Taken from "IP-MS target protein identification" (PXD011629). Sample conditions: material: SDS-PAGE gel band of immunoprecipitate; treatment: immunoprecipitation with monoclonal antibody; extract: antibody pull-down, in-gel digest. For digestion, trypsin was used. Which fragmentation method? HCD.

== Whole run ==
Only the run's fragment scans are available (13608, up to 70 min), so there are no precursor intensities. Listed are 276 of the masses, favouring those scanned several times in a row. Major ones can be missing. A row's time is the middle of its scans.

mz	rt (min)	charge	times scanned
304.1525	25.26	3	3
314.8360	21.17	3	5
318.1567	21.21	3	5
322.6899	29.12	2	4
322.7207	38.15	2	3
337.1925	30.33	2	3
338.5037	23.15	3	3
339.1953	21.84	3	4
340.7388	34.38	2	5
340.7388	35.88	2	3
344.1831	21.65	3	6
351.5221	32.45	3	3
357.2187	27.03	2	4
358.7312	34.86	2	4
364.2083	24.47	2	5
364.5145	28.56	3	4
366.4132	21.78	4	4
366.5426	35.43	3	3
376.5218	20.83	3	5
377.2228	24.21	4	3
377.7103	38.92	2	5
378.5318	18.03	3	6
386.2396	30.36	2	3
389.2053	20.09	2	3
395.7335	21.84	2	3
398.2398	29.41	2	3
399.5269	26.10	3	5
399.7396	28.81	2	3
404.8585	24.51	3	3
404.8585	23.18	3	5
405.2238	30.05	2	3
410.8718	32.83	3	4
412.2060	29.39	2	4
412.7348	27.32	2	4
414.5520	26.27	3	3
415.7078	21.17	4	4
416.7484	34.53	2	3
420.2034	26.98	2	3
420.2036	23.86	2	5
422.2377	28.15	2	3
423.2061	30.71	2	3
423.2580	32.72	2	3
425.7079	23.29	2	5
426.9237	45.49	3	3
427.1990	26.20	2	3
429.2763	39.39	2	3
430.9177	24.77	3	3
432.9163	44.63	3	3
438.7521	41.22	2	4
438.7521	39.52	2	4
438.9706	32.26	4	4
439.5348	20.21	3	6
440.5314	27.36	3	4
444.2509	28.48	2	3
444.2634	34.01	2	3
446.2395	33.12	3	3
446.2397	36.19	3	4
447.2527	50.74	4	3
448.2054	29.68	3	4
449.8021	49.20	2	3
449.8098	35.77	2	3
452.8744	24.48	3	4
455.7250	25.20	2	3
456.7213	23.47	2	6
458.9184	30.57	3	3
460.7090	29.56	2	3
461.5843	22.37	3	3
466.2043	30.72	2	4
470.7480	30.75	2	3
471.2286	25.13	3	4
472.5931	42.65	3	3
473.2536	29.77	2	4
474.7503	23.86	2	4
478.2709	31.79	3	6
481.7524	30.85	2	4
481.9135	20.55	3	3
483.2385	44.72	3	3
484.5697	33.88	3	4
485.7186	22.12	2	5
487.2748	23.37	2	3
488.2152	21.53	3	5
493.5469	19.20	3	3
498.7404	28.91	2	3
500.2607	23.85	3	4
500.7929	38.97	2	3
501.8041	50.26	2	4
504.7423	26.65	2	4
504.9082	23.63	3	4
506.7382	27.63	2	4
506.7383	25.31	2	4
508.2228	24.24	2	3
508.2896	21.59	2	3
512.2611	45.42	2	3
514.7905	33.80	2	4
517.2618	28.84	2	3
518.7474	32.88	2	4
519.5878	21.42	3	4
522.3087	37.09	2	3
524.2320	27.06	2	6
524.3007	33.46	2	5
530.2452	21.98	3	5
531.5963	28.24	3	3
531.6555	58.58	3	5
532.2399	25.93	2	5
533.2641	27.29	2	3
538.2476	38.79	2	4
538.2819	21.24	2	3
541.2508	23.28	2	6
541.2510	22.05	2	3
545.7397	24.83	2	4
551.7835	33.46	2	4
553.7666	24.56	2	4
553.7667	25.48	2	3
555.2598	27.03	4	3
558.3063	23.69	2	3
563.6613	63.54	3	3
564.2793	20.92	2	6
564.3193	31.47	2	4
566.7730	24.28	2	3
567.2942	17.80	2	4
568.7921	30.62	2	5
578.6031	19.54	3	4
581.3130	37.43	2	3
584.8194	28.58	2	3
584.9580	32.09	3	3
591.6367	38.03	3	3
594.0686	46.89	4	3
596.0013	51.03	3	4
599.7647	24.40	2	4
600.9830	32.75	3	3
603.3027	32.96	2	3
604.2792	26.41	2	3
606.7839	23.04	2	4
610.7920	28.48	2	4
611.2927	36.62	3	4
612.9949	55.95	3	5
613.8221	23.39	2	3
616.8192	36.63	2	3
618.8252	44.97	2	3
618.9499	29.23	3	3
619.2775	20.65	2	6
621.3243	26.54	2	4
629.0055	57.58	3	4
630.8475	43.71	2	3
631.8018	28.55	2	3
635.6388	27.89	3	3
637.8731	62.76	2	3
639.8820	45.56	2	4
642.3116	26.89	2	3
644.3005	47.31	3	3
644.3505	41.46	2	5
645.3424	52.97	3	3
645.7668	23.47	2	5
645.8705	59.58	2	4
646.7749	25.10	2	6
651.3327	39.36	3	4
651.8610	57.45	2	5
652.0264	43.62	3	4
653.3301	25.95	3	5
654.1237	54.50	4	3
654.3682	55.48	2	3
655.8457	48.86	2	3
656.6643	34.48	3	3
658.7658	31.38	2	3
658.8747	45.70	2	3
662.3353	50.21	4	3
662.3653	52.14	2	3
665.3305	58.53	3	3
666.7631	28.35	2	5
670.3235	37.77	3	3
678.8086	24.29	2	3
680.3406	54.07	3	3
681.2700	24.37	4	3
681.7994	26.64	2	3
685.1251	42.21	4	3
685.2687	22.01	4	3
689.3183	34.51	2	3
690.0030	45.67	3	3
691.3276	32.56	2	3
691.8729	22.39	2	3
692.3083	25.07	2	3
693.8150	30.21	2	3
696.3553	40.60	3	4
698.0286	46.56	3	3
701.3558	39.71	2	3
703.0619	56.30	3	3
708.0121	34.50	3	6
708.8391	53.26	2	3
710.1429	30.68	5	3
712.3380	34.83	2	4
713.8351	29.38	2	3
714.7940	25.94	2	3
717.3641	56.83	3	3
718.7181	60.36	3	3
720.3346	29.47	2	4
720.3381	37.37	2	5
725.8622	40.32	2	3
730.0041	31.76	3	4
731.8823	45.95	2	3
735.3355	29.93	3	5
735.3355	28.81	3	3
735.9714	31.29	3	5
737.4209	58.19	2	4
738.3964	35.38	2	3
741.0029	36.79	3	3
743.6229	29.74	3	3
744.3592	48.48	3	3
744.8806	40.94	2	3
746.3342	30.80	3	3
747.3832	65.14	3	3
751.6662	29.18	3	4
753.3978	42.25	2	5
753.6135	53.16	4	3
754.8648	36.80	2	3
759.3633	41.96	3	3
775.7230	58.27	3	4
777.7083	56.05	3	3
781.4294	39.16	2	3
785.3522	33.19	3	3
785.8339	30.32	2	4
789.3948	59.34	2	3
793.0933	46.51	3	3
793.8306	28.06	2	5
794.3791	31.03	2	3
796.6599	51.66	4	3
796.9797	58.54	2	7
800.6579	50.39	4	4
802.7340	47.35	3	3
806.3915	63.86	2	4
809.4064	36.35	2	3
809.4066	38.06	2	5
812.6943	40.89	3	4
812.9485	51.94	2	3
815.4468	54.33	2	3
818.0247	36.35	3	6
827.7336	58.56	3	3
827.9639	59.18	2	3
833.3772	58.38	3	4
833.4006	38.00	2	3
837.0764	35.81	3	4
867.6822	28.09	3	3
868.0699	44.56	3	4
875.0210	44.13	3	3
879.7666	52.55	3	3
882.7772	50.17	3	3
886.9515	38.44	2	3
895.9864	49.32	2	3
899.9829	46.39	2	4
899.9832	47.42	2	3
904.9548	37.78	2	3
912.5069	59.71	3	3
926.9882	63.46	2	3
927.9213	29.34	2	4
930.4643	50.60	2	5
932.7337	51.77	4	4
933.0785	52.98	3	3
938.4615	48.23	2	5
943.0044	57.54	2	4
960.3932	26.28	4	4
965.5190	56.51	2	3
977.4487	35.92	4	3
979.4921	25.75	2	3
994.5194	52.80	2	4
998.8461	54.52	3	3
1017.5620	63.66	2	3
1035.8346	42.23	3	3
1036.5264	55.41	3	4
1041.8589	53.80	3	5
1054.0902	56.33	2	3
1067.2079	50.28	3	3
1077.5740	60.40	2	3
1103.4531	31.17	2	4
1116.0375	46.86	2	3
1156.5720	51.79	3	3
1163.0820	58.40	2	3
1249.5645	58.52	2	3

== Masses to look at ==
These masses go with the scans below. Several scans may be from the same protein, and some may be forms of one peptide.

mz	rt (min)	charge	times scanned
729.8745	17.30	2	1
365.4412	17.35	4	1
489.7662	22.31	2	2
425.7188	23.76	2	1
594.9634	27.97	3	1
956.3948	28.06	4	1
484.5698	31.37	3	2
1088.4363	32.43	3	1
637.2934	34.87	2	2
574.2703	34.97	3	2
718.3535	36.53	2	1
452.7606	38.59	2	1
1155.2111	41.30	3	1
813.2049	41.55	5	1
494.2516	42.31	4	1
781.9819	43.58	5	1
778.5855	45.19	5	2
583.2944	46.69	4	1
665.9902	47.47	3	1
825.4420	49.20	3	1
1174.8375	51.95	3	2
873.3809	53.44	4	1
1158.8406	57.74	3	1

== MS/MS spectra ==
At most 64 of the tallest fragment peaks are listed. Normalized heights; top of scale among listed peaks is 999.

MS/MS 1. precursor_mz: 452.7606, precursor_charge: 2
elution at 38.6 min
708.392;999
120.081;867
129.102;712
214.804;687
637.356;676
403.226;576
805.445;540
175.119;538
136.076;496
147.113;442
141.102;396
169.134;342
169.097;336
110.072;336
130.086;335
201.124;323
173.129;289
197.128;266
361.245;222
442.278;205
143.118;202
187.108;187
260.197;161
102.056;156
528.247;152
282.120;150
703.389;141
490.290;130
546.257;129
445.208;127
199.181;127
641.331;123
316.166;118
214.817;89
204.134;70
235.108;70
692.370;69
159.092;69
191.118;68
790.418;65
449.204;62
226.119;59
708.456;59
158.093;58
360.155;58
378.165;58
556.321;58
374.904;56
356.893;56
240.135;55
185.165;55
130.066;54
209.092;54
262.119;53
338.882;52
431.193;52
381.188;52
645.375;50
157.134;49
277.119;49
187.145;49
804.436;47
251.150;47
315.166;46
Fragment ions:
* 147.113 = y1 +K
* 260.197 = y2 +L
* 361.245 = y3 +T
* 490.290 = y4 +E
* 637.356 = y5 +F
* 708.392 = y6 +A
* 805.445 = y7 +P
* 403.226 = y7^2
* 197.128 = b2 +VP
* 129.102 = y1-H2O
* 130.086 = y1-NH3
* 169.134 = a2
* 141.102 = internal PA-CO
* 169.097 = internal PA
* 277.119 = internal FE
* 316.166 = internal PAF
* 360.155 = internal FET-H2O
* 378.165 = internal FET
* 445.208 = internal PAFE
* 449.204 = internal AFET
* 546.257 = internal PAFET
* 102.056 = imm(E)
* 120.081 = imm(F)
Peptide: VPAFETLK
Confidence: firm
From: FAD-dependent oxidoreductase domain-containing protein 1 (FOXRED1, Q96CU9, Homo sapiens)

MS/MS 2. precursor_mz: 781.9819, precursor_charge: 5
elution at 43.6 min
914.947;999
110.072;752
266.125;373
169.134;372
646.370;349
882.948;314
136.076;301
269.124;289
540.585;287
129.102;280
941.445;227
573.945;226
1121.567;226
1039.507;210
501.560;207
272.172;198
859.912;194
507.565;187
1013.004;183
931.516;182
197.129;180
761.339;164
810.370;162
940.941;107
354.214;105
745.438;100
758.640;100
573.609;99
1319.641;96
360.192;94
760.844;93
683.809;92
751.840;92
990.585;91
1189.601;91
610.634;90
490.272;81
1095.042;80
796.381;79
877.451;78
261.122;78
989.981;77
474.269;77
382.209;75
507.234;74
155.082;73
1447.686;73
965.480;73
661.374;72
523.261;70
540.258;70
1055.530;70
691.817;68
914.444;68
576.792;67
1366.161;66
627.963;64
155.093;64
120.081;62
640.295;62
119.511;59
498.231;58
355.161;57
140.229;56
Fragment ions:
* 490.272 = y4
* 646.370 = y5 +R
* 745.438 = y6 +V
* 931.516 = y7 +W
* 1189.601 = y9 +EE
* 1447.686 = y11 +EE
* 914.947 = y15^2
* 1013.004 = y17^2 +PV
* 266.125 = b2 +HQ
* 523.261 = b5 +GTV
* 760.844 = b14^2
* 507.565 = b14^3
* 810.370 = b15^2 +V
* 540.585 = b15^3
* 859.912 = b16^2 +V
* 573.609 = b16^3
* 941.445 = b17^2 +Y
* 627.963 = b17^3
* 989.981 = b18^2 +P
* 1039.507 = b19^2 +V
* 129.102 = y1-H2O
* 882.948 = y15-CH4SO^2
* 683.809 = b13-NH3^2
* 751.840 = b14-H2O^2
* 155.082 = internal PG
* 169.134 = internal PV-CO
* 197.129 = internal PV
* 261.122 = internal YP
* 269.124 = internal PGN
* 360.192 = internal VYP
* 382.209 = internal PGNL
* 640.295 = internal PGNLEE
* 110.072 = imm(H)
* 136.076 = imm(Y)
* 761.339 = b14^2 isotope
Peptide: HQGTVTEDKN(deam)NASHVVYPVPGNLEEEEWVRPVM(ox)K
Confidence: tentative
Runners-up: HQGTVTEDKNN(deam)ASHVVYPVPGNLEEEEWVRPVM(ox)K (speculative)
From: SWI/SNF complex subunit SMARCC2 (SMARCC2, Q8TAQ2, Homo sapiens), if the peptide is right

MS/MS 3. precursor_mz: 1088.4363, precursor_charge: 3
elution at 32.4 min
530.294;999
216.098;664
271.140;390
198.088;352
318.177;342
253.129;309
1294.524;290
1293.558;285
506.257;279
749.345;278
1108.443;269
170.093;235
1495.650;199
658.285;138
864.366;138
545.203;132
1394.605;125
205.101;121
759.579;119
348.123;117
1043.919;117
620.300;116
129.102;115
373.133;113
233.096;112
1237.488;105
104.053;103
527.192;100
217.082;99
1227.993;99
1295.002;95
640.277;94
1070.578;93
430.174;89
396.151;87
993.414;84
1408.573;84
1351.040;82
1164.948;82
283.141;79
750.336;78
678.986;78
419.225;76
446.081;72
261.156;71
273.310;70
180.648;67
Fragment ions:
* 261.156 = y2 +NK
* 318.177 = y3 +G
* 419.225 = y4 +T
* 506.257 = y5 +S
* 620.300 = y6 +N
* 749.345 = y7 +E
* 864.366 = y8 +D
* 993.414 = y9 +E
* 1108.443 = y10 +D
* 1293.558 = y12 +GK
* 1394.605 = y13 +T
* 1495.650 = y14 +T
* 1043.919 = y19^2
* 1351.040 = y24^2
* 1408.573 = y25^2 +D
* 216.098 = b3 +GGT
* 129.102 = y1-H2O
* 1227.993 = y22-H2O^2
* 198.088 = b3-H2O
* 430.174 = b5-H2O
* 545.203 = b6-H2O
* 658.285 = b7-H2O
* 205.101 = internal TM-CO
* 217.082 = internal TD
* 233.096 = internal TM
* 348.123 = internal MTD
* 373.133 = internal DEQ
* 104.053 = imm(M)
Peptide: GGTMTDLDEQEDESMETTGKDEDENSTGNK
Confidence: firm
From: SWI/SNF complex subunit SMARCC2 (SMARCC2, Q8TAQ2, Homo sapiens)

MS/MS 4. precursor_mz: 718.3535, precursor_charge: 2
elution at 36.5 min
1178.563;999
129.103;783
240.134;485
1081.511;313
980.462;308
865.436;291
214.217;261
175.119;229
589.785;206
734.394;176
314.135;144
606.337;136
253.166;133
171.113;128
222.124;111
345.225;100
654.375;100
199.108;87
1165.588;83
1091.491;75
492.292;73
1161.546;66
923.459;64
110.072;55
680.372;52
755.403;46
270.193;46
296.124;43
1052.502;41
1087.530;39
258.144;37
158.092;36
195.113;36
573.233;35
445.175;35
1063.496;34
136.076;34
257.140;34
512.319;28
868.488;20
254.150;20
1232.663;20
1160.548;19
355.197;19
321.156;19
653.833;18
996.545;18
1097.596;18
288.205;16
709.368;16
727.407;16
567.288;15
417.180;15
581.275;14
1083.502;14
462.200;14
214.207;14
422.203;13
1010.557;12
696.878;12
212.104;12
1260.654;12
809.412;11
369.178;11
Fragment ions:
* 175.119 = y1 +R
* 288.205 = y2 +L
* 345.225 = y3 +G
* 492.292 = y4 +F
* 606.337 = y5 +N
* 734.394 = y6 +Q
* 865.436 = y7 +M
* 980.462 = y8 +D
* 1081.511 = y9 +T
* 1178.563 = y10 +P
* 589.785 = y10^2
* 653.833 = y11^2 +K
* 258.144 = b2 +EK
* 355.197 = b3 +P
* 1091.491 = b9
* 158.092 = y1-NH3
* 270.193 = y2-H2O
* 1063.496 = y9-H2O
* 1160.548 = y10-H2O
* 1161.546 = y10-NH3
* 581.275 = y10-NH3^2
* 240.134 = b2-H2O
* 171.113 = internal GL
* 199.108 = internal PT
* 296.124 = internal PTD-H2O
* 314.135 = internal PTD
* 445.175 = internal PTDM
* 573.233 = internal PTDMQ
Peptide: EKPTDMQNFGLR
Confidence: firm
From: SWI/SNF complex subunit SMARCC2 (SMARCC2, Q8TAQ2, Homo sapiens)

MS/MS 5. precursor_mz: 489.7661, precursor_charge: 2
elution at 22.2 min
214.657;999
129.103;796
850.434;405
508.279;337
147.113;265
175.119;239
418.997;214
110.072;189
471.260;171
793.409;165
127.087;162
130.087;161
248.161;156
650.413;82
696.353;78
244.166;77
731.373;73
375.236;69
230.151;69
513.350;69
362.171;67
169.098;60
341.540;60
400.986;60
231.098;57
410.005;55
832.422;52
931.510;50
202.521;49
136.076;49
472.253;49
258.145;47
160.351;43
Fragment ions:
* 147.113 = y1 +K
* 248.161 = y2 +T
* 508.279 = y4 +PY
* 696.353 = y6 +ST
* 793.409 = y7 +P
* 850.434 = y8 +G
* 471.260 = b5
* 731.373 = b7 +PY
* 832.422 = b8 +T
* 129.103 = y1-H2O
* 130.087 = y1-NH3
* 230.151 = y2-H2O
* 169.098 = b2-NH3
* 362.171 = internal TPY
* 136.076 = imm(Y)
Peptide: KGPSTPYTK
Confidence: firm
From: SWI/SNF complex subunit SMARCC2 (SMARCC2, Q8TAQ2, Homo sapiens)

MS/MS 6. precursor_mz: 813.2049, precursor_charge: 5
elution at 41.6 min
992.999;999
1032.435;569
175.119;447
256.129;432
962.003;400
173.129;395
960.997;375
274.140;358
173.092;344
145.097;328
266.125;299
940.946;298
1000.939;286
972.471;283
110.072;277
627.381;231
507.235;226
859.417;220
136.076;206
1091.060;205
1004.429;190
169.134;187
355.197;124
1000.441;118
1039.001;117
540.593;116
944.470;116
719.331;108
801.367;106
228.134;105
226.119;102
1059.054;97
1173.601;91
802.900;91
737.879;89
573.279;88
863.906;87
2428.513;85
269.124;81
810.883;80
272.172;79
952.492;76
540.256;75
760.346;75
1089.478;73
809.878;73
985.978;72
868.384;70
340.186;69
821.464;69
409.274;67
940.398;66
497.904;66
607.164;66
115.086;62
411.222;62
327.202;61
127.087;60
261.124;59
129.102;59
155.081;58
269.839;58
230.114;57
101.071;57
Fragment ions:
* 175.119 = y1 +R
* 737.879 = y11^2
* 944.470 = y15^2
* 992.999 = y16^2 +P
* 1091.060 = y18^2 +PV
* 266.125 = b2 +HQ
* 868.384 = b8
* 760.346 = b14^2
* 507.235 = b14^3
* 809.878 = b15^2 +V
* 540.256 = b15^3
* 859.417 = b16^2 +V
* 573.279 = b16^3
* 940.946 = b17^2 +Y
* 1039.001 = b19^2 +PV
* 960.997 = y16-CH4SO^2
* 1059.054 = y18-CH4SO^2
* 801.367 = b15-NH3^2
* 269.124 = internal PGN
* 101.071 = imm(Q)
* 110.072 = imm(H)
* 136.076 = imm(Y)
* 540.593 = b15^3 isotope
Peptide: HQGTVTEDKNNASHVVYPVPGNLEEEEWVRPVM(ox)KR isolated at M+1
Confidence: fair
Runners-up: HQGTVTEDKNNASHVVYPVPGNLEEEEW(ox)VRPVMKR isolated at M+1 (speculative)
From: SWI/SNF complex subunit SMARCC2 (SMARCC2, Q8TAQ2, Homo sapiens)

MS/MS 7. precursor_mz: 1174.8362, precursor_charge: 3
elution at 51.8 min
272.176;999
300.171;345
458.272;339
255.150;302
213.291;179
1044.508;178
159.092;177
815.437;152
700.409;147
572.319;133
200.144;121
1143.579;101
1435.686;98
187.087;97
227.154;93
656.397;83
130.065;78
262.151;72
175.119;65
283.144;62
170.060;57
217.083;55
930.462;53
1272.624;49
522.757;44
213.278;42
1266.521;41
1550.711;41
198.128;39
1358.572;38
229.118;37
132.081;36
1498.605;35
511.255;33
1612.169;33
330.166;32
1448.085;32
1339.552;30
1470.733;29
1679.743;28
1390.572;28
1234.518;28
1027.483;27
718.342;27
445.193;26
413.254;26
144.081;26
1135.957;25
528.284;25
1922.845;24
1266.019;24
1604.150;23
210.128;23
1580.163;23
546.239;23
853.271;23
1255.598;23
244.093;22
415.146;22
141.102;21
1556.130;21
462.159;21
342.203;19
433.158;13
Fragment ions:
* 175.119 = y1 +R
* 262.151 = y2 +S
* 458.272 = y4 +PV
* 572.319 = y5 +N
* 700.409 = y6 +K
* 815.437 = y7 +D
* 930.462 = y8 +D
* 1044.508 = y9 +N
* 522.757 = y9^2
* 1143.579 = y10 +V
* 1272.624 = y11 +E
* 1435.686 = y12 +Y
* 718.342 = y12^2
* 1550.711 = y13 +D
* 1679.743 = y14 +E
* 1922.845 = y16 +NE
* 1266.019 = y20^2
* 1339.552 = y21^2 +F
* 1612.169 = y26^2
* 300.171 = b2 +WI
* 413.254 = b3 +L
* 528.284 = b4 +D
* 1027.483 = y9-NH3
* 1255.598 = y11-NH3
* 1135.957 = y18-NH3^2
* 1580.163 = y26-CH4SO^2
* 272.176 = a2
* 217.083 = internal DT
* 229.118 = internal LD
* 244.093 = internal NE
* 330.166 = internal LDT
* 342.203 = internal ILD
* 433.158 = internal DTDT
* 445.193 = internal LDTD
* 462.159 = internal NEW(diox)
* 159.092 = imm(W)
* 1266.521 = y20^2 isotope
Peptide: WILDTDTFNEW(diox)M(ox)NEEDYEVNDDKNPVSR
Confidence: good
From: SWI/SNF complex subunit SMARCC2 (SMARCC2, Q8TAQ2, Homo sapiens)

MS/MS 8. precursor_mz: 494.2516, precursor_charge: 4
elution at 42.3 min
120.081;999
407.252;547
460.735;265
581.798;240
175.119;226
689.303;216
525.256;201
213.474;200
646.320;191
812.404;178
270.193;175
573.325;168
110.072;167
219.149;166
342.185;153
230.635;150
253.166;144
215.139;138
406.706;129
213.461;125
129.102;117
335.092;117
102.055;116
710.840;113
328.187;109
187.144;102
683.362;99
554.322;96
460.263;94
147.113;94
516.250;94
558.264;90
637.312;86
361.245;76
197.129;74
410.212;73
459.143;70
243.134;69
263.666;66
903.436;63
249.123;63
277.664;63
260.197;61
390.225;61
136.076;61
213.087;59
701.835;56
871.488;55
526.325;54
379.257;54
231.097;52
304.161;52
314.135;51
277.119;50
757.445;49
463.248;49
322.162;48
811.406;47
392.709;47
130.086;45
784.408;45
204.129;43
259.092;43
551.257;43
Fragment ions:
* 175.119 = y1 +R
* 304.161 = y2 +E
* 460.263 = y3 +R
* 230.635 = y3^2
* 410.212 = y6^2 +IMD
* 460.735 = y7^2 +T
* 525.256 = y8^2 +E
* 581.798 = y9^2 +L
* 646.320 = y10^2 +E
* 710.840 = y11^2 +E
* 270.193 = b2 +LR
* 407.252 = b3 +H
* 204.129 = b3^2
* 554.322 = b4 +F
* 277.664 = b4^2
* 683.362 = b5 +E
* 342.185 = b5^2
* 812.404 = b6 +E
* 406.706 = b6^2
* 463.248 = b7^2 +L
* 558.264 = y4-NH3
* 689.303 = y5-NH3
* 903.436 = y7-NH3
* 516.250 = y8-H2O^2
* 637.312 = y10-H2O^2
* 701.835 = y11-H2O^2
* 253.166 = b2-NH3
* 390.225 = b3-NH3
* 379.257 = a3
* 526.325 = a4
* 784.408 = a6
* 187.144 = internal TI-CO
* 197.129 = internal TI-H2O
* 213.087 = internal ET-H2O
* 215.139 = internal TI
* 231.097 = internal ET
* 243.134 = internal EL
* 249.123 = internal FE-CO
* 259.092 = internal EE
* 277.119 = internal FE
* 102.055 = imm(E)
* 110.072 = imm(H)
* 120.081 = imm(F)
Peptide: LRHFEELETIMDRER
Confidence: firm
From: SWI/SNF complex subunit SMARCC2 (SMARCC2, Q8TAQ2, Homo sapiens)
Likely co-fragmented peptide: VFLDHNALPDTLK [z=3] - y1 147.113, y2 260.197, y3 361.245, y5 573.325, y7 757.445, y8 871.488

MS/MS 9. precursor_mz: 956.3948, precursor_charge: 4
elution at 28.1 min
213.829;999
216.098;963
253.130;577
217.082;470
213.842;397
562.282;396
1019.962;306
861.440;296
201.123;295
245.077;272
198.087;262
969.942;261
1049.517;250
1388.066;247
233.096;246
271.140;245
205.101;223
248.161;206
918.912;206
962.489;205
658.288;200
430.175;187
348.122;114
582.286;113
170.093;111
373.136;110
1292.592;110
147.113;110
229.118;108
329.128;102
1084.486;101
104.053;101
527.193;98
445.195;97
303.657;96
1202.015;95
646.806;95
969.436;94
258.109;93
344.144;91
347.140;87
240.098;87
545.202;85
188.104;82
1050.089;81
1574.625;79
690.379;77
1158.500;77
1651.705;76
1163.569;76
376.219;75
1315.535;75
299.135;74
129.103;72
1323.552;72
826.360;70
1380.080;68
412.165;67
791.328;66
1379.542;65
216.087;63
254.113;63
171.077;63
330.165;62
Fragment ions:
* 147.113 = y1 +K
* 248.161 = y2 +T
* 376.219 = y3 +Q
* 253.130 = y4^2 +E
* 562.282 = y5 +G
* 690.379 = y6 +K
* 861.440 = y8 +GN
* 962.489 = y9 +T
* 1049.517 = y10 +S
* 1163.569 = y11 +N
* 582.286 = y11^2
* 1292.592 = y12 +E
* 646.806 = y12^2
* 1651.705 = y15 +DED
* 826.360 = y15^2
* 918.912 = y17^2 +GK
* 969.436 = y18^2 +T
* 1019.962 = y19^2 +T
* 1084.486 = y20^2 +E
* 1323.552 = y24^2
* 1388.066 = y25^2 +E
* 216.098 = b3 +GGT
* 347.140 = b4 +M
* 791.328 = b8
* 129.103 = y1-H2O
* 1379.542 = y25-NH3^2
* 198.087 = b3-H2O
* 329.128 = b4-H2O
* 430.175 = b5-H2O
* 545.202 = b6-H2O
* 658.288 = b7-H2O
* 188.104 = a3
* 201.123 = internal DL-CO
* 205.101 = internal TM-CO
* 217.082 = internal TD
* 229.118 = internal DL
* 233.096 = internal TM
* 240.098 = internal EQ-H2O
* 245.077 = internal DE
* 258.109 = internal EQ
* 330.165 = internal TDL
* 344.144 = internal DLD
* 348.122 = internal MTD
* 373.136 = internal DEQ
* 445.195 = internal TDLD
* 104.053 = imm(M)
Peptide: GGTMTDLDEQEDESM(ox)ETTGKDEDENSTGNKGEQTK
Confidence: firm
From: SWI/SNF complex subunit SMARCC2 (SMARCC2, Q8TAQ2, Homo sapiens)

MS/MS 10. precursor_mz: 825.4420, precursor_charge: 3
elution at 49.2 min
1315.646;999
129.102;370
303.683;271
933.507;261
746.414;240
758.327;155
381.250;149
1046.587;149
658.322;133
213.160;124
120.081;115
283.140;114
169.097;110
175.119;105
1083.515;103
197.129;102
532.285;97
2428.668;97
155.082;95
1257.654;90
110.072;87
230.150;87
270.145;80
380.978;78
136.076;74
Fragment ions:
* 175.119 = y1 +R
* 1315.646 = y10
* 658.322 = y10^2
* 230.150 = b2 +TK
* 933.507 = b9
* 1046.587 = b10 +L
* 155.082 = internal PG
* 197.129 = internal PV
* 283.140 = internal PGQ
* 381.250 = internal PVAL
* 120.081 = imm(F)
* 136.076 = imm(Y)
Peptide: TKVSSYPVALIPGQFQEYYKR
Confidence: good
From: PHD finger protein 10 (PHF10, Q8WUB8, Homo sapiens)

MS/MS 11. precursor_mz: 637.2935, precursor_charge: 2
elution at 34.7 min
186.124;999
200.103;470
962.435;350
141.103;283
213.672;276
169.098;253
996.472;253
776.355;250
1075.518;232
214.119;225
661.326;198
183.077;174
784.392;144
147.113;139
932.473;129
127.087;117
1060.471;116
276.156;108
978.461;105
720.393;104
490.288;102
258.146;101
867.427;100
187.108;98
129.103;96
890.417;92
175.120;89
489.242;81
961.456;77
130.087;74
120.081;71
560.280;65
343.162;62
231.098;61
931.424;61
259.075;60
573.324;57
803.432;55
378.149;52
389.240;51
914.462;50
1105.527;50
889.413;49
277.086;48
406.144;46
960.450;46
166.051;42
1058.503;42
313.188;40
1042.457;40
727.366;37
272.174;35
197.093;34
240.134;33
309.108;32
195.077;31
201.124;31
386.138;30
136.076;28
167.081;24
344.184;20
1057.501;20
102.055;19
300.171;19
Fragment ions:
* 147.113 = y1 +K
* 276.156 = y2 +E
* 389.240 = y3 +I
* 490.288 = y4 +T
* 784.392 = y6 +FM(ox)
* 931.424 = y7 +M(ox)
* 1060.471 = y8 +E
* 214.119 = b2 +NV
* 343.162 = b3 +E
* 129.103 = y1-H2O
* 130.087 = y1-NH3
* 258.146 = y2-H2O
* 573.324 = y5-CH4SO
* 720.393 = y6-CH4SO
* 867.427 = y7-CH4SO
* 996.472 = y8-CH4SO
* 1042.457 = y8-H2O
* 197.093 = b2-NH3
* 186.124 = a2
* 344.184 = internal TIE
* 102.055 = imm(E)
* 120.081 = imm(F)
Peptide: NVEM(ox)FM(ox)TIEK
Confidence: firm
From: SWI/SNF complex subunit SMARCC2 (SMARCC2, Q8TAQ2, Homo sapiens)

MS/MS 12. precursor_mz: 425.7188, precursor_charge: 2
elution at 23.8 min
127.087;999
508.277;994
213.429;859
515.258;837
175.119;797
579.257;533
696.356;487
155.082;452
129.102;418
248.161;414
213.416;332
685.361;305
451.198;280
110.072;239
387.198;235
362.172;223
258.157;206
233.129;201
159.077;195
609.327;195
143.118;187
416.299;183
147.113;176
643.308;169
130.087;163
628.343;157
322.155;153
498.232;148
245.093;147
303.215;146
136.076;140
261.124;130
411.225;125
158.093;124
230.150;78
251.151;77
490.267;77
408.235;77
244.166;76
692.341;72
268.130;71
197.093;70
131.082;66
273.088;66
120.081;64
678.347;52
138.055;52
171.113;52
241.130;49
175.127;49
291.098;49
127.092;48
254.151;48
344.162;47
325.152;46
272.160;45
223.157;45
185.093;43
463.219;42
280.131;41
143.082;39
Compared with scan 5, the neutral mass is about 128.09 Da lighter. The peaks in common include scan 5's y1, y2, y4 and y6.
Fragment ions:
* 147.113 = y1 +K
* 248.161 = y2 +T
* 411.225 = y3 +Y
* 508.277 = y4 +P
* 609.327 = y5 +T
* 696.356 = y6 +S
* 155.082 = b2 +GP
* 129.102 = y1-H2O
* 130.087 = y1-NH3
* 230.150 = y2-H2O
* 490.267 = y4-H2O
* 678.347 = y6-H2O
* 325.152 = b4-H2O
* 127.087 = a2
* 344.162 = internal TPY-H2O
* 362.172 = internal TPY
* 463.219 = internal TPYT
* 136.076 = imm(Y)
Peptide: GPSTPYTK
Confidence: firm
From: SWI/SNF complex subunit SMARCC2 (SMARCC2, Q8TAQ2, Homo sapiens)
Likely co-fragmented peptide: TGIQEM(ox)R [z=2] - b2 159.077, y1 175.119, b3 272.160, y2 322.155, y3 451.198, y4 579.257, y5 692.341

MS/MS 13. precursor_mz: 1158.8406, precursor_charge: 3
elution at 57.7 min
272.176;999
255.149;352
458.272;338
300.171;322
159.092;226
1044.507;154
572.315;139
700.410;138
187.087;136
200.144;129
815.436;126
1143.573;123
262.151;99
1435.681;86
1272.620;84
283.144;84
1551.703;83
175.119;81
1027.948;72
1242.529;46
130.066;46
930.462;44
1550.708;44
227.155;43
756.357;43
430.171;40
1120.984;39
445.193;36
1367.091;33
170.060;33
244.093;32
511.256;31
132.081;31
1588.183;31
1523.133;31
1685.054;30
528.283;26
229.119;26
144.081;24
Against scan 7, this peptide measures about 47.99 Da lighter. Shared peaks include scan 7's y6, y7, y8, y9, y10, y11, y12 and y13. Moved by the same mass, divided by the ion's charge: scan 7's y26^2 to 1588.183.
Fragment ions:
* 175.119 = y1 +R
* 262.151 = y2 +S
* 458.272 = y4 +PV
* 572.315 = y5 +N
* 700.410 = y6 +K
* 815.436 = y7 +D
* 930.462 = y8 +D
* 1044.507 = y9 +N
* 1143.573 = y10 +V
* 1272.620 = y11 +E
* 1435.681 = y12 +Y
* 1550.708 = y13 +D
* 1588.183 = y26^2
* 300.171 = b2 +WI
* 528.283 = b4 +LD
* 1523.133 = y25-NH3^2
* 272.176 = a2
* 229.119 = internal LD
* 244.093 = internal NE
* 430.171 = internal NEW
* 445.193 = internal LDTD
* 159.092 = imm(W)
Peptide: WILDTDTFNEWMNEEDYEVNDDKNPVSR
Confidence: firm
From: SWI/SNF complex subunit SMARCC2 (SMARCC2, Q8TAQ2, Homo sapiens)

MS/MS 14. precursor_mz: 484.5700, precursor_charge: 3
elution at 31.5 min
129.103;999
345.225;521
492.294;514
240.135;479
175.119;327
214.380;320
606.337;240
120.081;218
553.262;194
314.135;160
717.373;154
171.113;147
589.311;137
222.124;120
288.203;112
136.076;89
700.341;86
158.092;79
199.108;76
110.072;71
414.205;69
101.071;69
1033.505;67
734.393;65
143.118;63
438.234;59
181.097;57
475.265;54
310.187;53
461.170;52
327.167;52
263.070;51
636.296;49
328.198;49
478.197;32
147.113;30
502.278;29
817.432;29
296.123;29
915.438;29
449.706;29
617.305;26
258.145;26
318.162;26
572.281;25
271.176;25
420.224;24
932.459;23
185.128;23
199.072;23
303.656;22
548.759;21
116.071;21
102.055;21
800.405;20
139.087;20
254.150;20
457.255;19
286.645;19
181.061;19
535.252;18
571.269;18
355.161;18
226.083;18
Relative to scan 4, the neutral mass is about 16.00 Da heavier. Recurring here: that scan's b2, y1, y2, y3, y4, y5 and y6.
Fragment ions:
* 175.119 = y1 +R
* 288.203 = y2 +L
* 345.225 = y3 +G
* 492.294 = y4 +F
* 606.337 = y5 +N
* 734.393 = y6 +Q
* 258.145 = b2 +EK
* 571.269 = b5 +PTD
* 158.092 = y1-NH3
* 271.176 = y2-NH3
* 328.198 = y3-NH3
* 475.265 = y4-NH3
* 589.311 = y5-NH3
* 717.373 = y6-NH3
* 817.432 = y7-CH4SO
* 932.459 = y8-CH4SO
* 1033.505 = y9-CH4SO
* 240.135 = b2-H2O
* 438.234 = b4-H2O
* 553.262 = b5-H2O
* 102.055 = a1
* 143.118 = internal GL-CO
* 171.113 = internal GL
* 181.097 = internal PT-H2O
* 199.108 = internal PT
* 263.070 = internal DM(ox)
* 296.123 = internal PTD-H2O
* 314.135 = internal PTD
* 461.170 = internal PTDM(ox)
* 101.071 = imm(Q)
* 120.081 = imm(F)
Peptide: EKPTDM(ox)QNFGLR
Confidence: firm
From: SWI/SNF complex subunit SMARCC2 (SMARCC2, Q8TAQ2, Homo sapiens)

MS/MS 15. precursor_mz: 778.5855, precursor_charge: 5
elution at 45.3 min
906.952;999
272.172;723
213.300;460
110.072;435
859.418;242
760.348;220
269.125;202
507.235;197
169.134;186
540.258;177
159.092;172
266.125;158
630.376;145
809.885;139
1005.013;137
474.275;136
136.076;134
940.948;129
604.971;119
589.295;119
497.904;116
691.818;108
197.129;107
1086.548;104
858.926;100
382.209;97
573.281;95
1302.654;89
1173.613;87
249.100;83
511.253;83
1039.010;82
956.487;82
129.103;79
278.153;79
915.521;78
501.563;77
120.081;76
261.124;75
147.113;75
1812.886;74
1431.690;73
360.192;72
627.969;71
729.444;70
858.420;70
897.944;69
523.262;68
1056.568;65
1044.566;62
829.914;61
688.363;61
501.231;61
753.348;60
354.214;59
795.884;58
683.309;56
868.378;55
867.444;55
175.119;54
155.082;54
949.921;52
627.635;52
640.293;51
Fragment ions:
* 147.113 = y1 +K
* 278.153 = y2 +M
* 474.275 = y4 +PV
* 630.376 = y5 +R
* 729.444 = y6 +V
* 915.521 = y7 +W
* 1044.566 = y8 +E
* 1173.613 = y9 +E
* 1302.654 = y10 +E
* 1431.690 = y11 +E
* 829.914 = y13^2 +NL
* 858.420 = y14^2 +G
* 1812.886 = y15 +P
* 906.952 = y15^2
* 604.971 = y15^3
* 956.487 = y16^2 +V
* 1005.013 = y17^2 +P
* 1086.548 = y18^2 +Y
* 266.125 = b2 +HQ
* 523.262 = b5 +GTV
* 753.348 = b7 +TE
* 868.378 = b8 +D
* 691.818 = b13^2
* 760.348 = b14^2 +H
* 507.235 = b14^3
* 809.885 = b15^2 +V
* 540.258 = b15^3
* 859.418 = b16^2 +V
* 573.281 = b16^3
* 940.948 = b17^2 +Y
* 627.635 = b17^3
* 1039.010 = b19^2 +PV
* 129.103 = y1-H2O
* 261.124 = y2-NH3
* 360.192 = y3-NH3
* 897.944 = y15-H2O^2
* 249.100 = b2-NH3
* 683.309 = b13-NH3^2
* 155.082 = internal PG
* 169.134 = internal PV-CO
* 197.129 = internal PV
* 269.125 = internal PGN
* 382.209 = internal PGNL
* 511.253 = internal PGNLE
* 640.293 = internal PGNLEE
* 110.072 = imm(H)
* 136.076 = imm(Y)
* 159.092 = imm(W)
* 627.969 = b17^3 isotope
* 858.926 = y14^2 isotope
Peptide: HQGTVTEDKNNASHVVYPVPGNLEEEEWVRPVMK
Confidence: firm
From: SWI/SNF complex subunit SMARCC2 (SMARCC2, Q8TAQ2, Homo sapiens)

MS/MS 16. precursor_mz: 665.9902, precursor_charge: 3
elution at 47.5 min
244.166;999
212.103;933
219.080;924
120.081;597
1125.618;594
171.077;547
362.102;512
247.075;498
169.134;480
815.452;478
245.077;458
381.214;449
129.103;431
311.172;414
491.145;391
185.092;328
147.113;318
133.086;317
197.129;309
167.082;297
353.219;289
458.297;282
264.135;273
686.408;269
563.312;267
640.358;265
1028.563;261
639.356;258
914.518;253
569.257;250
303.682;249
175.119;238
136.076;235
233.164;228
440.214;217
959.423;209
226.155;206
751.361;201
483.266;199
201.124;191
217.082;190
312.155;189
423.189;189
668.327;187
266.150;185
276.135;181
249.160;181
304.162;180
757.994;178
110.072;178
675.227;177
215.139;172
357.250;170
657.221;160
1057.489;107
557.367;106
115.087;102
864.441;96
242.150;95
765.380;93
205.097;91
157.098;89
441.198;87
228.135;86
Fragment ions:
* 147.113 = y1 +K
* 244.166 = y2 +P
* 357.250 = y3 +L
* 458.297 = y4 +T
* 557.367 = y5 +V
* 686.408 = y6 +E
* 815.452 = y7 +E
* 914.518 = y8 +V
* 1028.563 = y9 +N
* 1125.618 = y10 +P
* 563.312 = y10^2
* 247.075 = b2 +DM
* 362.102 = b3 +D
* 491.145 = b4 +E
* 675.227 = b6 +PS
* 129.103 = y1-H2O
* 226.155 = y2-H2O
* 657.221 = b6-H2O
* 219.080 = a2
* 311.172 = internal VPN
* 381.214 = internal PSPV
* 440.214 = internal PNVE
* 569.257 = internal PNVEE
* 668.327 = internal PNVEEV
Peptide: DMDEPSPVPNVEEVTLPK
Confidence: firm
From: SWI/SNF complex subunit SMARCC2 (SMARCC2, Q8TAQ2, Homo sapiens)

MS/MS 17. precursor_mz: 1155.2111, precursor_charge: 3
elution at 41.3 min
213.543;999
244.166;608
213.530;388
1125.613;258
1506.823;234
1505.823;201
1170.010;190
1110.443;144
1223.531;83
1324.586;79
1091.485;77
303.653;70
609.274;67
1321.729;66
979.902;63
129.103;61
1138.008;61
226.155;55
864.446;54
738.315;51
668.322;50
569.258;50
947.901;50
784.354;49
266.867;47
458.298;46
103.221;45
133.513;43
Against scan 16, this peptide measures about 1467.66 Da heavier. Recurring here: that scan's y2, y4 and y10.
Fragment ions:
* 244.166 = y2 +PK
* 458.298 = y4 +TL
* 1125.613 = y10
* 1321.729 = y12 +PV
* 1505.823 = y14 +PS
* 609.274 = b5
* 738.315 = b6 +E
* 1110.443 = b9 +QED
* 1223.531 = b10 +L
* 1324.586 = b11 +T
* 784.354 = b13^2 +KD
* 979.902 = b16^2 +M(ox)DE
* 1170.010 = b20^2
* 129.103 = y1-H2O
* 226.155 = y2-H2O
* 569.258 = internal PNVEE
* 668.322 = internal PNVEEV
* 1506.823 = y14 isotope
Peptide: GHREEEQEDLTKDM(ox)DEPSPVPNVEEVTLPK
Confidence: good
From: SWI/SNF complex subunit SMARCC2 (SMARCC2, Q8TAQ2, Homo sapiens)

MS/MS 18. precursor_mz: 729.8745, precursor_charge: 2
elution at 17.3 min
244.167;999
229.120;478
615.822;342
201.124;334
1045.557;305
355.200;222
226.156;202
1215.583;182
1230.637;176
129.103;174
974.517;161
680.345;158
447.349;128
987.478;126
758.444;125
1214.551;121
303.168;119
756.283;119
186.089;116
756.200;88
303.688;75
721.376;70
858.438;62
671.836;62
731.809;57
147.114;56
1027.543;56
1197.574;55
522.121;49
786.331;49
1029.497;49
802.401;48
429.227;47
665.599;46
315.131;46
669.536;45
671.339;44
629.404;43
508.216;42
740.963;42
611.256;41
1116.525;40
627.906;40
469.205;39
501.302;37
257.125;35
Fragment ions:
* 147.114 = y1 +K
* 244.167 = y2 +P
* 501.302 = y4 +KE
* 629.404 = y5 +K
* 758.444 = y6 +E
* 974.517 = y8 +TD
* 1045.557 = y9 +A
* 1230.637 = y11 +GQ
* 615.822 = y11^2
* 680.345 = y12^2 +E
* 229.120 = b2 +VE
* 1215.583 = b11
* 129.103 = y1-H2O
* 226.156 = y2-H2O
* 355.200 = y3-H2O
* 1027.543 = y9-H2O
* 671.339 = y12-H2O^2
* 671.836 = y12-NH3^2
* 1197.574 = b11-H2O
* 201.124 = a2
* 186.089 = internal GQ
* 257.125 = internal GQA
* 315.131 = internal EGQ
Peptide: VEGQATDEKKEPK
Confidence: firm
From: SWI/SNF complex subunit SMARCC2 (SMARCC2, Q8TAQ2, Homo sapiens)

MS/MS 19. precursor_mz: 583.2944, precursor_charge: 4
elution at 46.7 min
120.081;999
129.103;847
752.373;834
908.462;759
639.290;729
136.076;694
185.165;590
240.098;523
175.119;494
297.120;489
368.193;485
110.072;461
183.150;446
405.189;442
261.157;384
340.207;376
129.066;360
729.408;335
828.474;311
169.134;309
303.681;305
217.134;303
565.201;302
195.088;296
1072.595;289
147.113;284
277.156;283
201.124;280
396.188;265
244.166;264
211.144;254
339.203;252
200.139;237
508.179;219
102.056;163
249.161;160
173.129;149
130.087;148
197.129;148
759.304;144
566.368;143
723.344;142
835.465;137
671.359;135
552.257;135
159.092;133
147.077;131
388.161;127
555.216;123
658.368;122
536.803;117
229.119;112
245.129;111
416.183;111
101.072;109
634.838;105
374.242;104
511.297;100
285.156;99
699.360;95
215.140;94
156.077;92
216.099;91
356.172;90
Fragment ions:
* 147.113 = y1 +K
* 261.157 = y2 +N
* 374.242 = y3 +I
* 511.297 = y4 +H
* 658.368 = y5 +F
* 729.408 = y6 +A
* 828.474 = y7 +V
* 1072.595 = y9 +PF
* 536.803 = y9^2
* 671.359 = b6
* 129.103 = y1-H2O
* 130.087 = y1-NH3
* 185.165 = a2
* 356.172 = internal AFH
* 388.161 = internal SHY
* 699.360 = internal PFVAFH
* 101.072 = imm(Q)
* 110.072 = imm(H)
* 120.081 = imm(F)
* 136.076 = imm(Y)
Peptide: VISHYAGQDATDPFVAFHINK
Confidence: good
From: Acyl-CoA (8-3)-desaturase (FADS1, O60427, Homo sapiens)

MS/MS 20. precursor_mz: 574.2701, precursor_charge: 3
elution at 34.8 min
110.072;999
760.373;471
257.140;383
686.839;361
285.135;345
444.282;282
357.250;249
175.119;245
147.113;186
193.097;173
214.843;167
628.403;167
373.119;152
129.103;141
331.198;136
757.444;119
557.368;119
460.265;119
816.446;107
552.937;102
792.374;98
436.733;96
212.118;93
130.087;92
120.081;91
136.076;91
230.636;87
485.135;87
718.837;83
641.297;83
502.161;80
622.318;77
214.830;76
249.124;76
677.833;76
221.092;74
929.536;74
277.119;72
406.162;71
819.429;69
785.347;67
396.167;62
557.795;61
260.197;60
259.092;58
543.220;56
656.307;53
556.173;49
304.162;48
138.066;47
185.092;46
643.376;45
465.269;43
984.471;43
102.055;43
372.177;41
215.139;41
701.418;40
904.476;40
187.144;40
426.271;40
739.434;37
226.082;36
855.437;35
Compared with scan 8, the neutral mass is about 253.19 Da lighter. Recurring here: scan 8's y1, y2, y3 and y3^2.
Fragment ions:
* 175.119 = y1 +R
* 304.162 = y2 +E
* 460.265 = y3 +R
* 230.636 = y3^2
* 718.837 = y11^2
* 792.374 = y12^2 +F
* 285.135 = b2 +HF
* 543.220 = b4 +EE
* 656.307 = b5 +L
* 785.347 = b6 +E
* 686.839 = y11-CH4SO^2
* 760.373 = y12-CH4SO^2
* 396.167 = b3-H2O
* 257.140 = a2
* 552.937 = precursor-CH4SO^3
* 372.177 = internal EEL
* 406.162 = internal FEE
* 102.055 = imm(E)
* 110.072 = imm(H)
* 120.081 = imm(F)
Peptide: HFEELETIM(ox)DRER
Confidence: firm
From: SWI/SNF complex subunit SMARCC2 (SMARCC2, Q8TAQ2, Homo sapiens)

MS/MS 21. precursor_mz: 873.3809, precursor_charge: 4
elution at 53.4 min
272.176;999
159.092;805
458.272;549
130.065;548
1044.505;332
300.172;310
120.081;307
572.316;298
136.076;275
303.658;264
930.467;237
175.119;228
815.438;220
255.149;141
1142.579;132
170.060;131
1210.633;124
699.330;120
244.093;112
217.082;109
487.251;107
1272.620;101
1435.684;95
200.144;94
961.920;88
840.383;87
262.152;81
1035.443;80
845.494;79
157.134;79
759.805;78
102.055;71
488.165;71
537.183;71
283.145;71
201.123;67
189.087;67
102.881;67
Against scan 13, this peptide measures about 15.99 Da heavier. Recurring here: that scan's y2, y4, y5, y7, y8, y9, y11 and y12.
Fragment ions:
* 175.119 = y1 +R
* 262.152 = y2 +S
* 458.272 = y4 +PV
* 572.316 = y5 +N
* 815.438 = y7 +DK
* 930.467 = y8 +D
* 1044.505 = y9 +N
* 1272.620 = y11 +EV
* 1435.684 = y12 +Y
* 840.383 = y14^2 +ED
* 961.920 = y16^2 +NE
* 1035.443 = y17^2 +M(ox)
* 300.172 = b2 +WI
* 272.176 = a2
* 189.087 = internal DT-CO
* 217.082 = internal DT
* 244.093 = internal NE
* 488.165 = internal NEED
* 537.183 = internal EEDY
* 102.055 = imm(E)
* 120.081 = imm(F)
* 136.076 = imm(Y)
* 159.092 = imm(W)
Peptide: WILDTDTFNEWM(ox)NEEDYEVNDDKNPVSR
Confidence: good
From: SWI/SNF complex subunit SMARCC2 (SMARCC2, Q8TAQ2, Homo sapiens)

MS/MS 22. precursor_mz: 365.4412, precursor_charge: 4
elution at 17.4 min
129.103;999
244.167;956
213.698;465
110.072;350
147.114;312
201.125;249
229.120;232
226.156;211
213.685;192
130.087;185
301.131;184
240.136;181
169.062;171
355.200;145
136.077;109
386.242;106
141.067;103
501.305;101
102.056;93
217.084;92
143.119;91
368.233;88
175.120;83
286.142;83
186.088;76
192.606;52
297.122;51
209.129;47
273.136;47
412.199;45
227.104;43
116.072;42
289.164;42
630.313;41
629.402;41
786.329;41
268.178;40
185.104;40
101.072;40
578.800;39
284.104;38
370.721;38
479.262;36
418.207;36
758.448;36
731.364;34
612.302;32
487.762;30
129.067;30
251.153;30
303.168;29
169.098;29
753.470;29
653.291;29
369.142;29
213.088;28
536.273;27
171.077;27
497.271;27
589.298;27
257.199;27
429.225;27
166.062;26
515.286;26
The same neutral mass as scan 18, in a different charge state and at about the same time. Recurring here: that scan's b2, y1, y2, y4, y5 and y6.
Fragment ions:
* 147.114 = y1 +K
* 244.167 = y2 +P
* 501.305 = y4 +KE
* 629.402 = y5 +K
* 758.448 = y6 +E
* 487.762 = y8^2 +TD
* 229.120 = b2 +VE
* 286.142 = b3 +G
* 129.103 = y1-H2O
* 130.087 = y1-NH3
* 226.156 = y2-H2O
* 355.200 = y3-H2O
* 370.721 = y6-H2O^2
* 578.800 = y10-NH3^2
* 201.125 = a2
* 368.233 = internal EKK-H2O
* 386.242 = internal EKK
* 515.286 = internal EKKE
* 101.072 = imm(Q)
* 102.056 = imm(E)
Peptide: VEGQATDEKKEPK
Confidence: firm
From: SWI/SNF complex subunit SMARCC2 (SMARCC2, Q8TAQ2, Homo sapiens)

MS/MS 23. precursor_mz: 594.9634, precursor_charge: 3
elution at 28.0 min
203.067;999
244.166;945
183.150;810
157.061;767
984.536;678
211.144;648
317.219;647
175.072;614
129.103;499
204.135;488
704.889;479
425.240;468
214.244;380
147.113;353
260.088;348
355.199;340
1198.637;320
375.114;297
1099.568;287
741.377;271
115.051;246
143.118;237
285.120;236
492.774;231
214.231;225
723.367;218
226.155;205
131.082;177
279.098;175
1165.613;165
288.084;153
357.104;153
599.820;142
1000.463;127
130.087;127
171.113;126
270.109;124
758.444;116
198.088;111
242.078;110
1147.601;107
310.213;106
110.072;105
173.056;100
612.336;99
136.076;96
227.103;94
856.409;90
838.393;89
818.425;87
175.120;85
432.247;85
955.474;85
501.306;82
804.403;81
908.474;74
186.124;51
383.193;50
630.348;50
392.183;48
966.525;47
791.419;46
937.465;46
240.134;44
Fragment ions:
* 147.113 = y1 +K
* 244.166 = y2 +P
* 501.306 = y4 +KE
* 630.348 = y5 +E
* 758.444 = y6 +K
* 984.536 = y8 +PE
* 492.774 = y8^2
* 1099.568 = y9 +D
* 1198.637 = y10 +V
* 599.820 = y10^2
* 704.889 = y12^2 +PI
* 203.067 = b2 +SD
* 260.088 = b3 +G
* 375.114 = b4 +D
* 129.103 = y1-H2O
* 130.087 = y1-NH3
* 226.155 = y2-H2O
* 355.199 = y3-H2O
* 612.336 = y5-H2O
* 966.525 = y8-H2O
* 242.078 = b3-H2O
* 357.104 = b4-H2O
* 175.072 = a2
* 173.056 = internal DG
* 183.150 = internal PI-CO
* 211.144 = internal PI
* 227.103 = internal PE
* 270.109 = internal GDP
* 288.084 = internal DGD
* 310.213 = internal PIV
* 383.193 = internal GDPI
* 425.240 = internal DPIV
* 741.377 = internal PEKEKE
Peptide: SDGDPIVDPEKEKEPK
Confidence: firm
From: SWI/SNF complex subunit SMARCC2 (SMARCC2, Q8TAQ2, Homo sapiens)

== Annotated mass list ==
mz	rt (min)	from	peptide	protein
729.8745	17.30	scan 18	VEGQATDEKKEPK	SMARCC2
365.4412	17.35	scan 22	VEGQATDEKKEPK	SMARCC2
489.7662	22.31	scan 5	KGPSTPYTK	SMARCC2
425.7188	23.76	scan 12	GPSTPYTK	SMARCC2
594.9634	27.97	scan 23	SDGDPIVDPEKEKEPK	SMARCC2
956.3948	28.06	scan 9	GGTMTDLDEQEDESM(ox)ETTGKDEDENSTGNKGEQTK	SMARCC2
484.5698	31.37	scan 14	EKPTDM(ox)QNFGLR	SMARCC2
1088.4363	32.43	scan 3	GGTMTDLDEQEDESMETTGKDEDENSTGNK	SMARCC2
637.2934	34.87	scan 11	NVEM(ox)FM(ox)TIEK	SMARCC2
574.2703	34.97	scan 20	HFEELETIM(ox)DRER	SMARCC2
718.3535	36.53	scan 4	EKPTDMQNFGLR	SMARCC2
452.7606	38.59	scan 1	VPAFETLK	FOXRED1
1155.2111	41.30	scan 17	GHREEEQEDLTKDM(ox)DEPSPVPNVEEVTLPK	SMARCC2
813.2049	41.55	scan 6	HQGTVTEDKNNASHVVYPVPGNLEEEEWVRPVM(ox)KR isolated at M+1 (site uncertain)	SMARCC2
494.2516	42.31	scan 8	LRHFEELETIMDRER	SMARCC2
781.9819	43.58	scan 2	HQGTVTEDKN(deam)NASHVVYPVPGNLEEEEWVRPVM(ox)K (only a guess)	SMARCC2, if the peptide is right
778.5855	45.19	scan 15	HQGTVTEDKNNASHVVYPVPGNLEEEEWVRPVMK	SMARCC2
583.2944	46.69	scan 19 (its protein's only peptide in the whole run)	VISHYAGQDATDPFVAFHINK	FADS1 (rests on one peptide)
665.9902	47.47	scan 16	DMDEPSPVPNVEEVTLPK	SMARCC2
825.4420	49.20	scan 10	TKVSSYPVALIPGQFQEYYKR	PHF10
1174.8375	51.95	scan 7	WILDTDTFNEW(diox)M(ox)NEEDYEVNDDKNPVSR	SMARCC2
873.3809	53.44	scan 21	WILDTDTFNEWM(ox)NEEDYEVNDDKNPVSR	SMARCC2
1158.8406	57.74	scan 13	WILDTDTFNEWMNEEDYEVNDDKNPVSR	SMARCC2

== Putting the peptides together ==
- Scans 3, 4, 5, 6, 7, 8, 9, 11, 12, 13, 14, 15, 16, 17, 18, 20, 21, 22 and 23: 15 peptides of SWI/SNF complex subunit SMARCC2 (SMARCC2, Q8TAQ2, Homo sapiens). These scans cover residues 120-129, 163-197, 241-268, 318-326, 330-359, 374-408, 567-578, 761-773, 813-828 and 903-917 of its 1214 residues. Scan 2 may belong here too.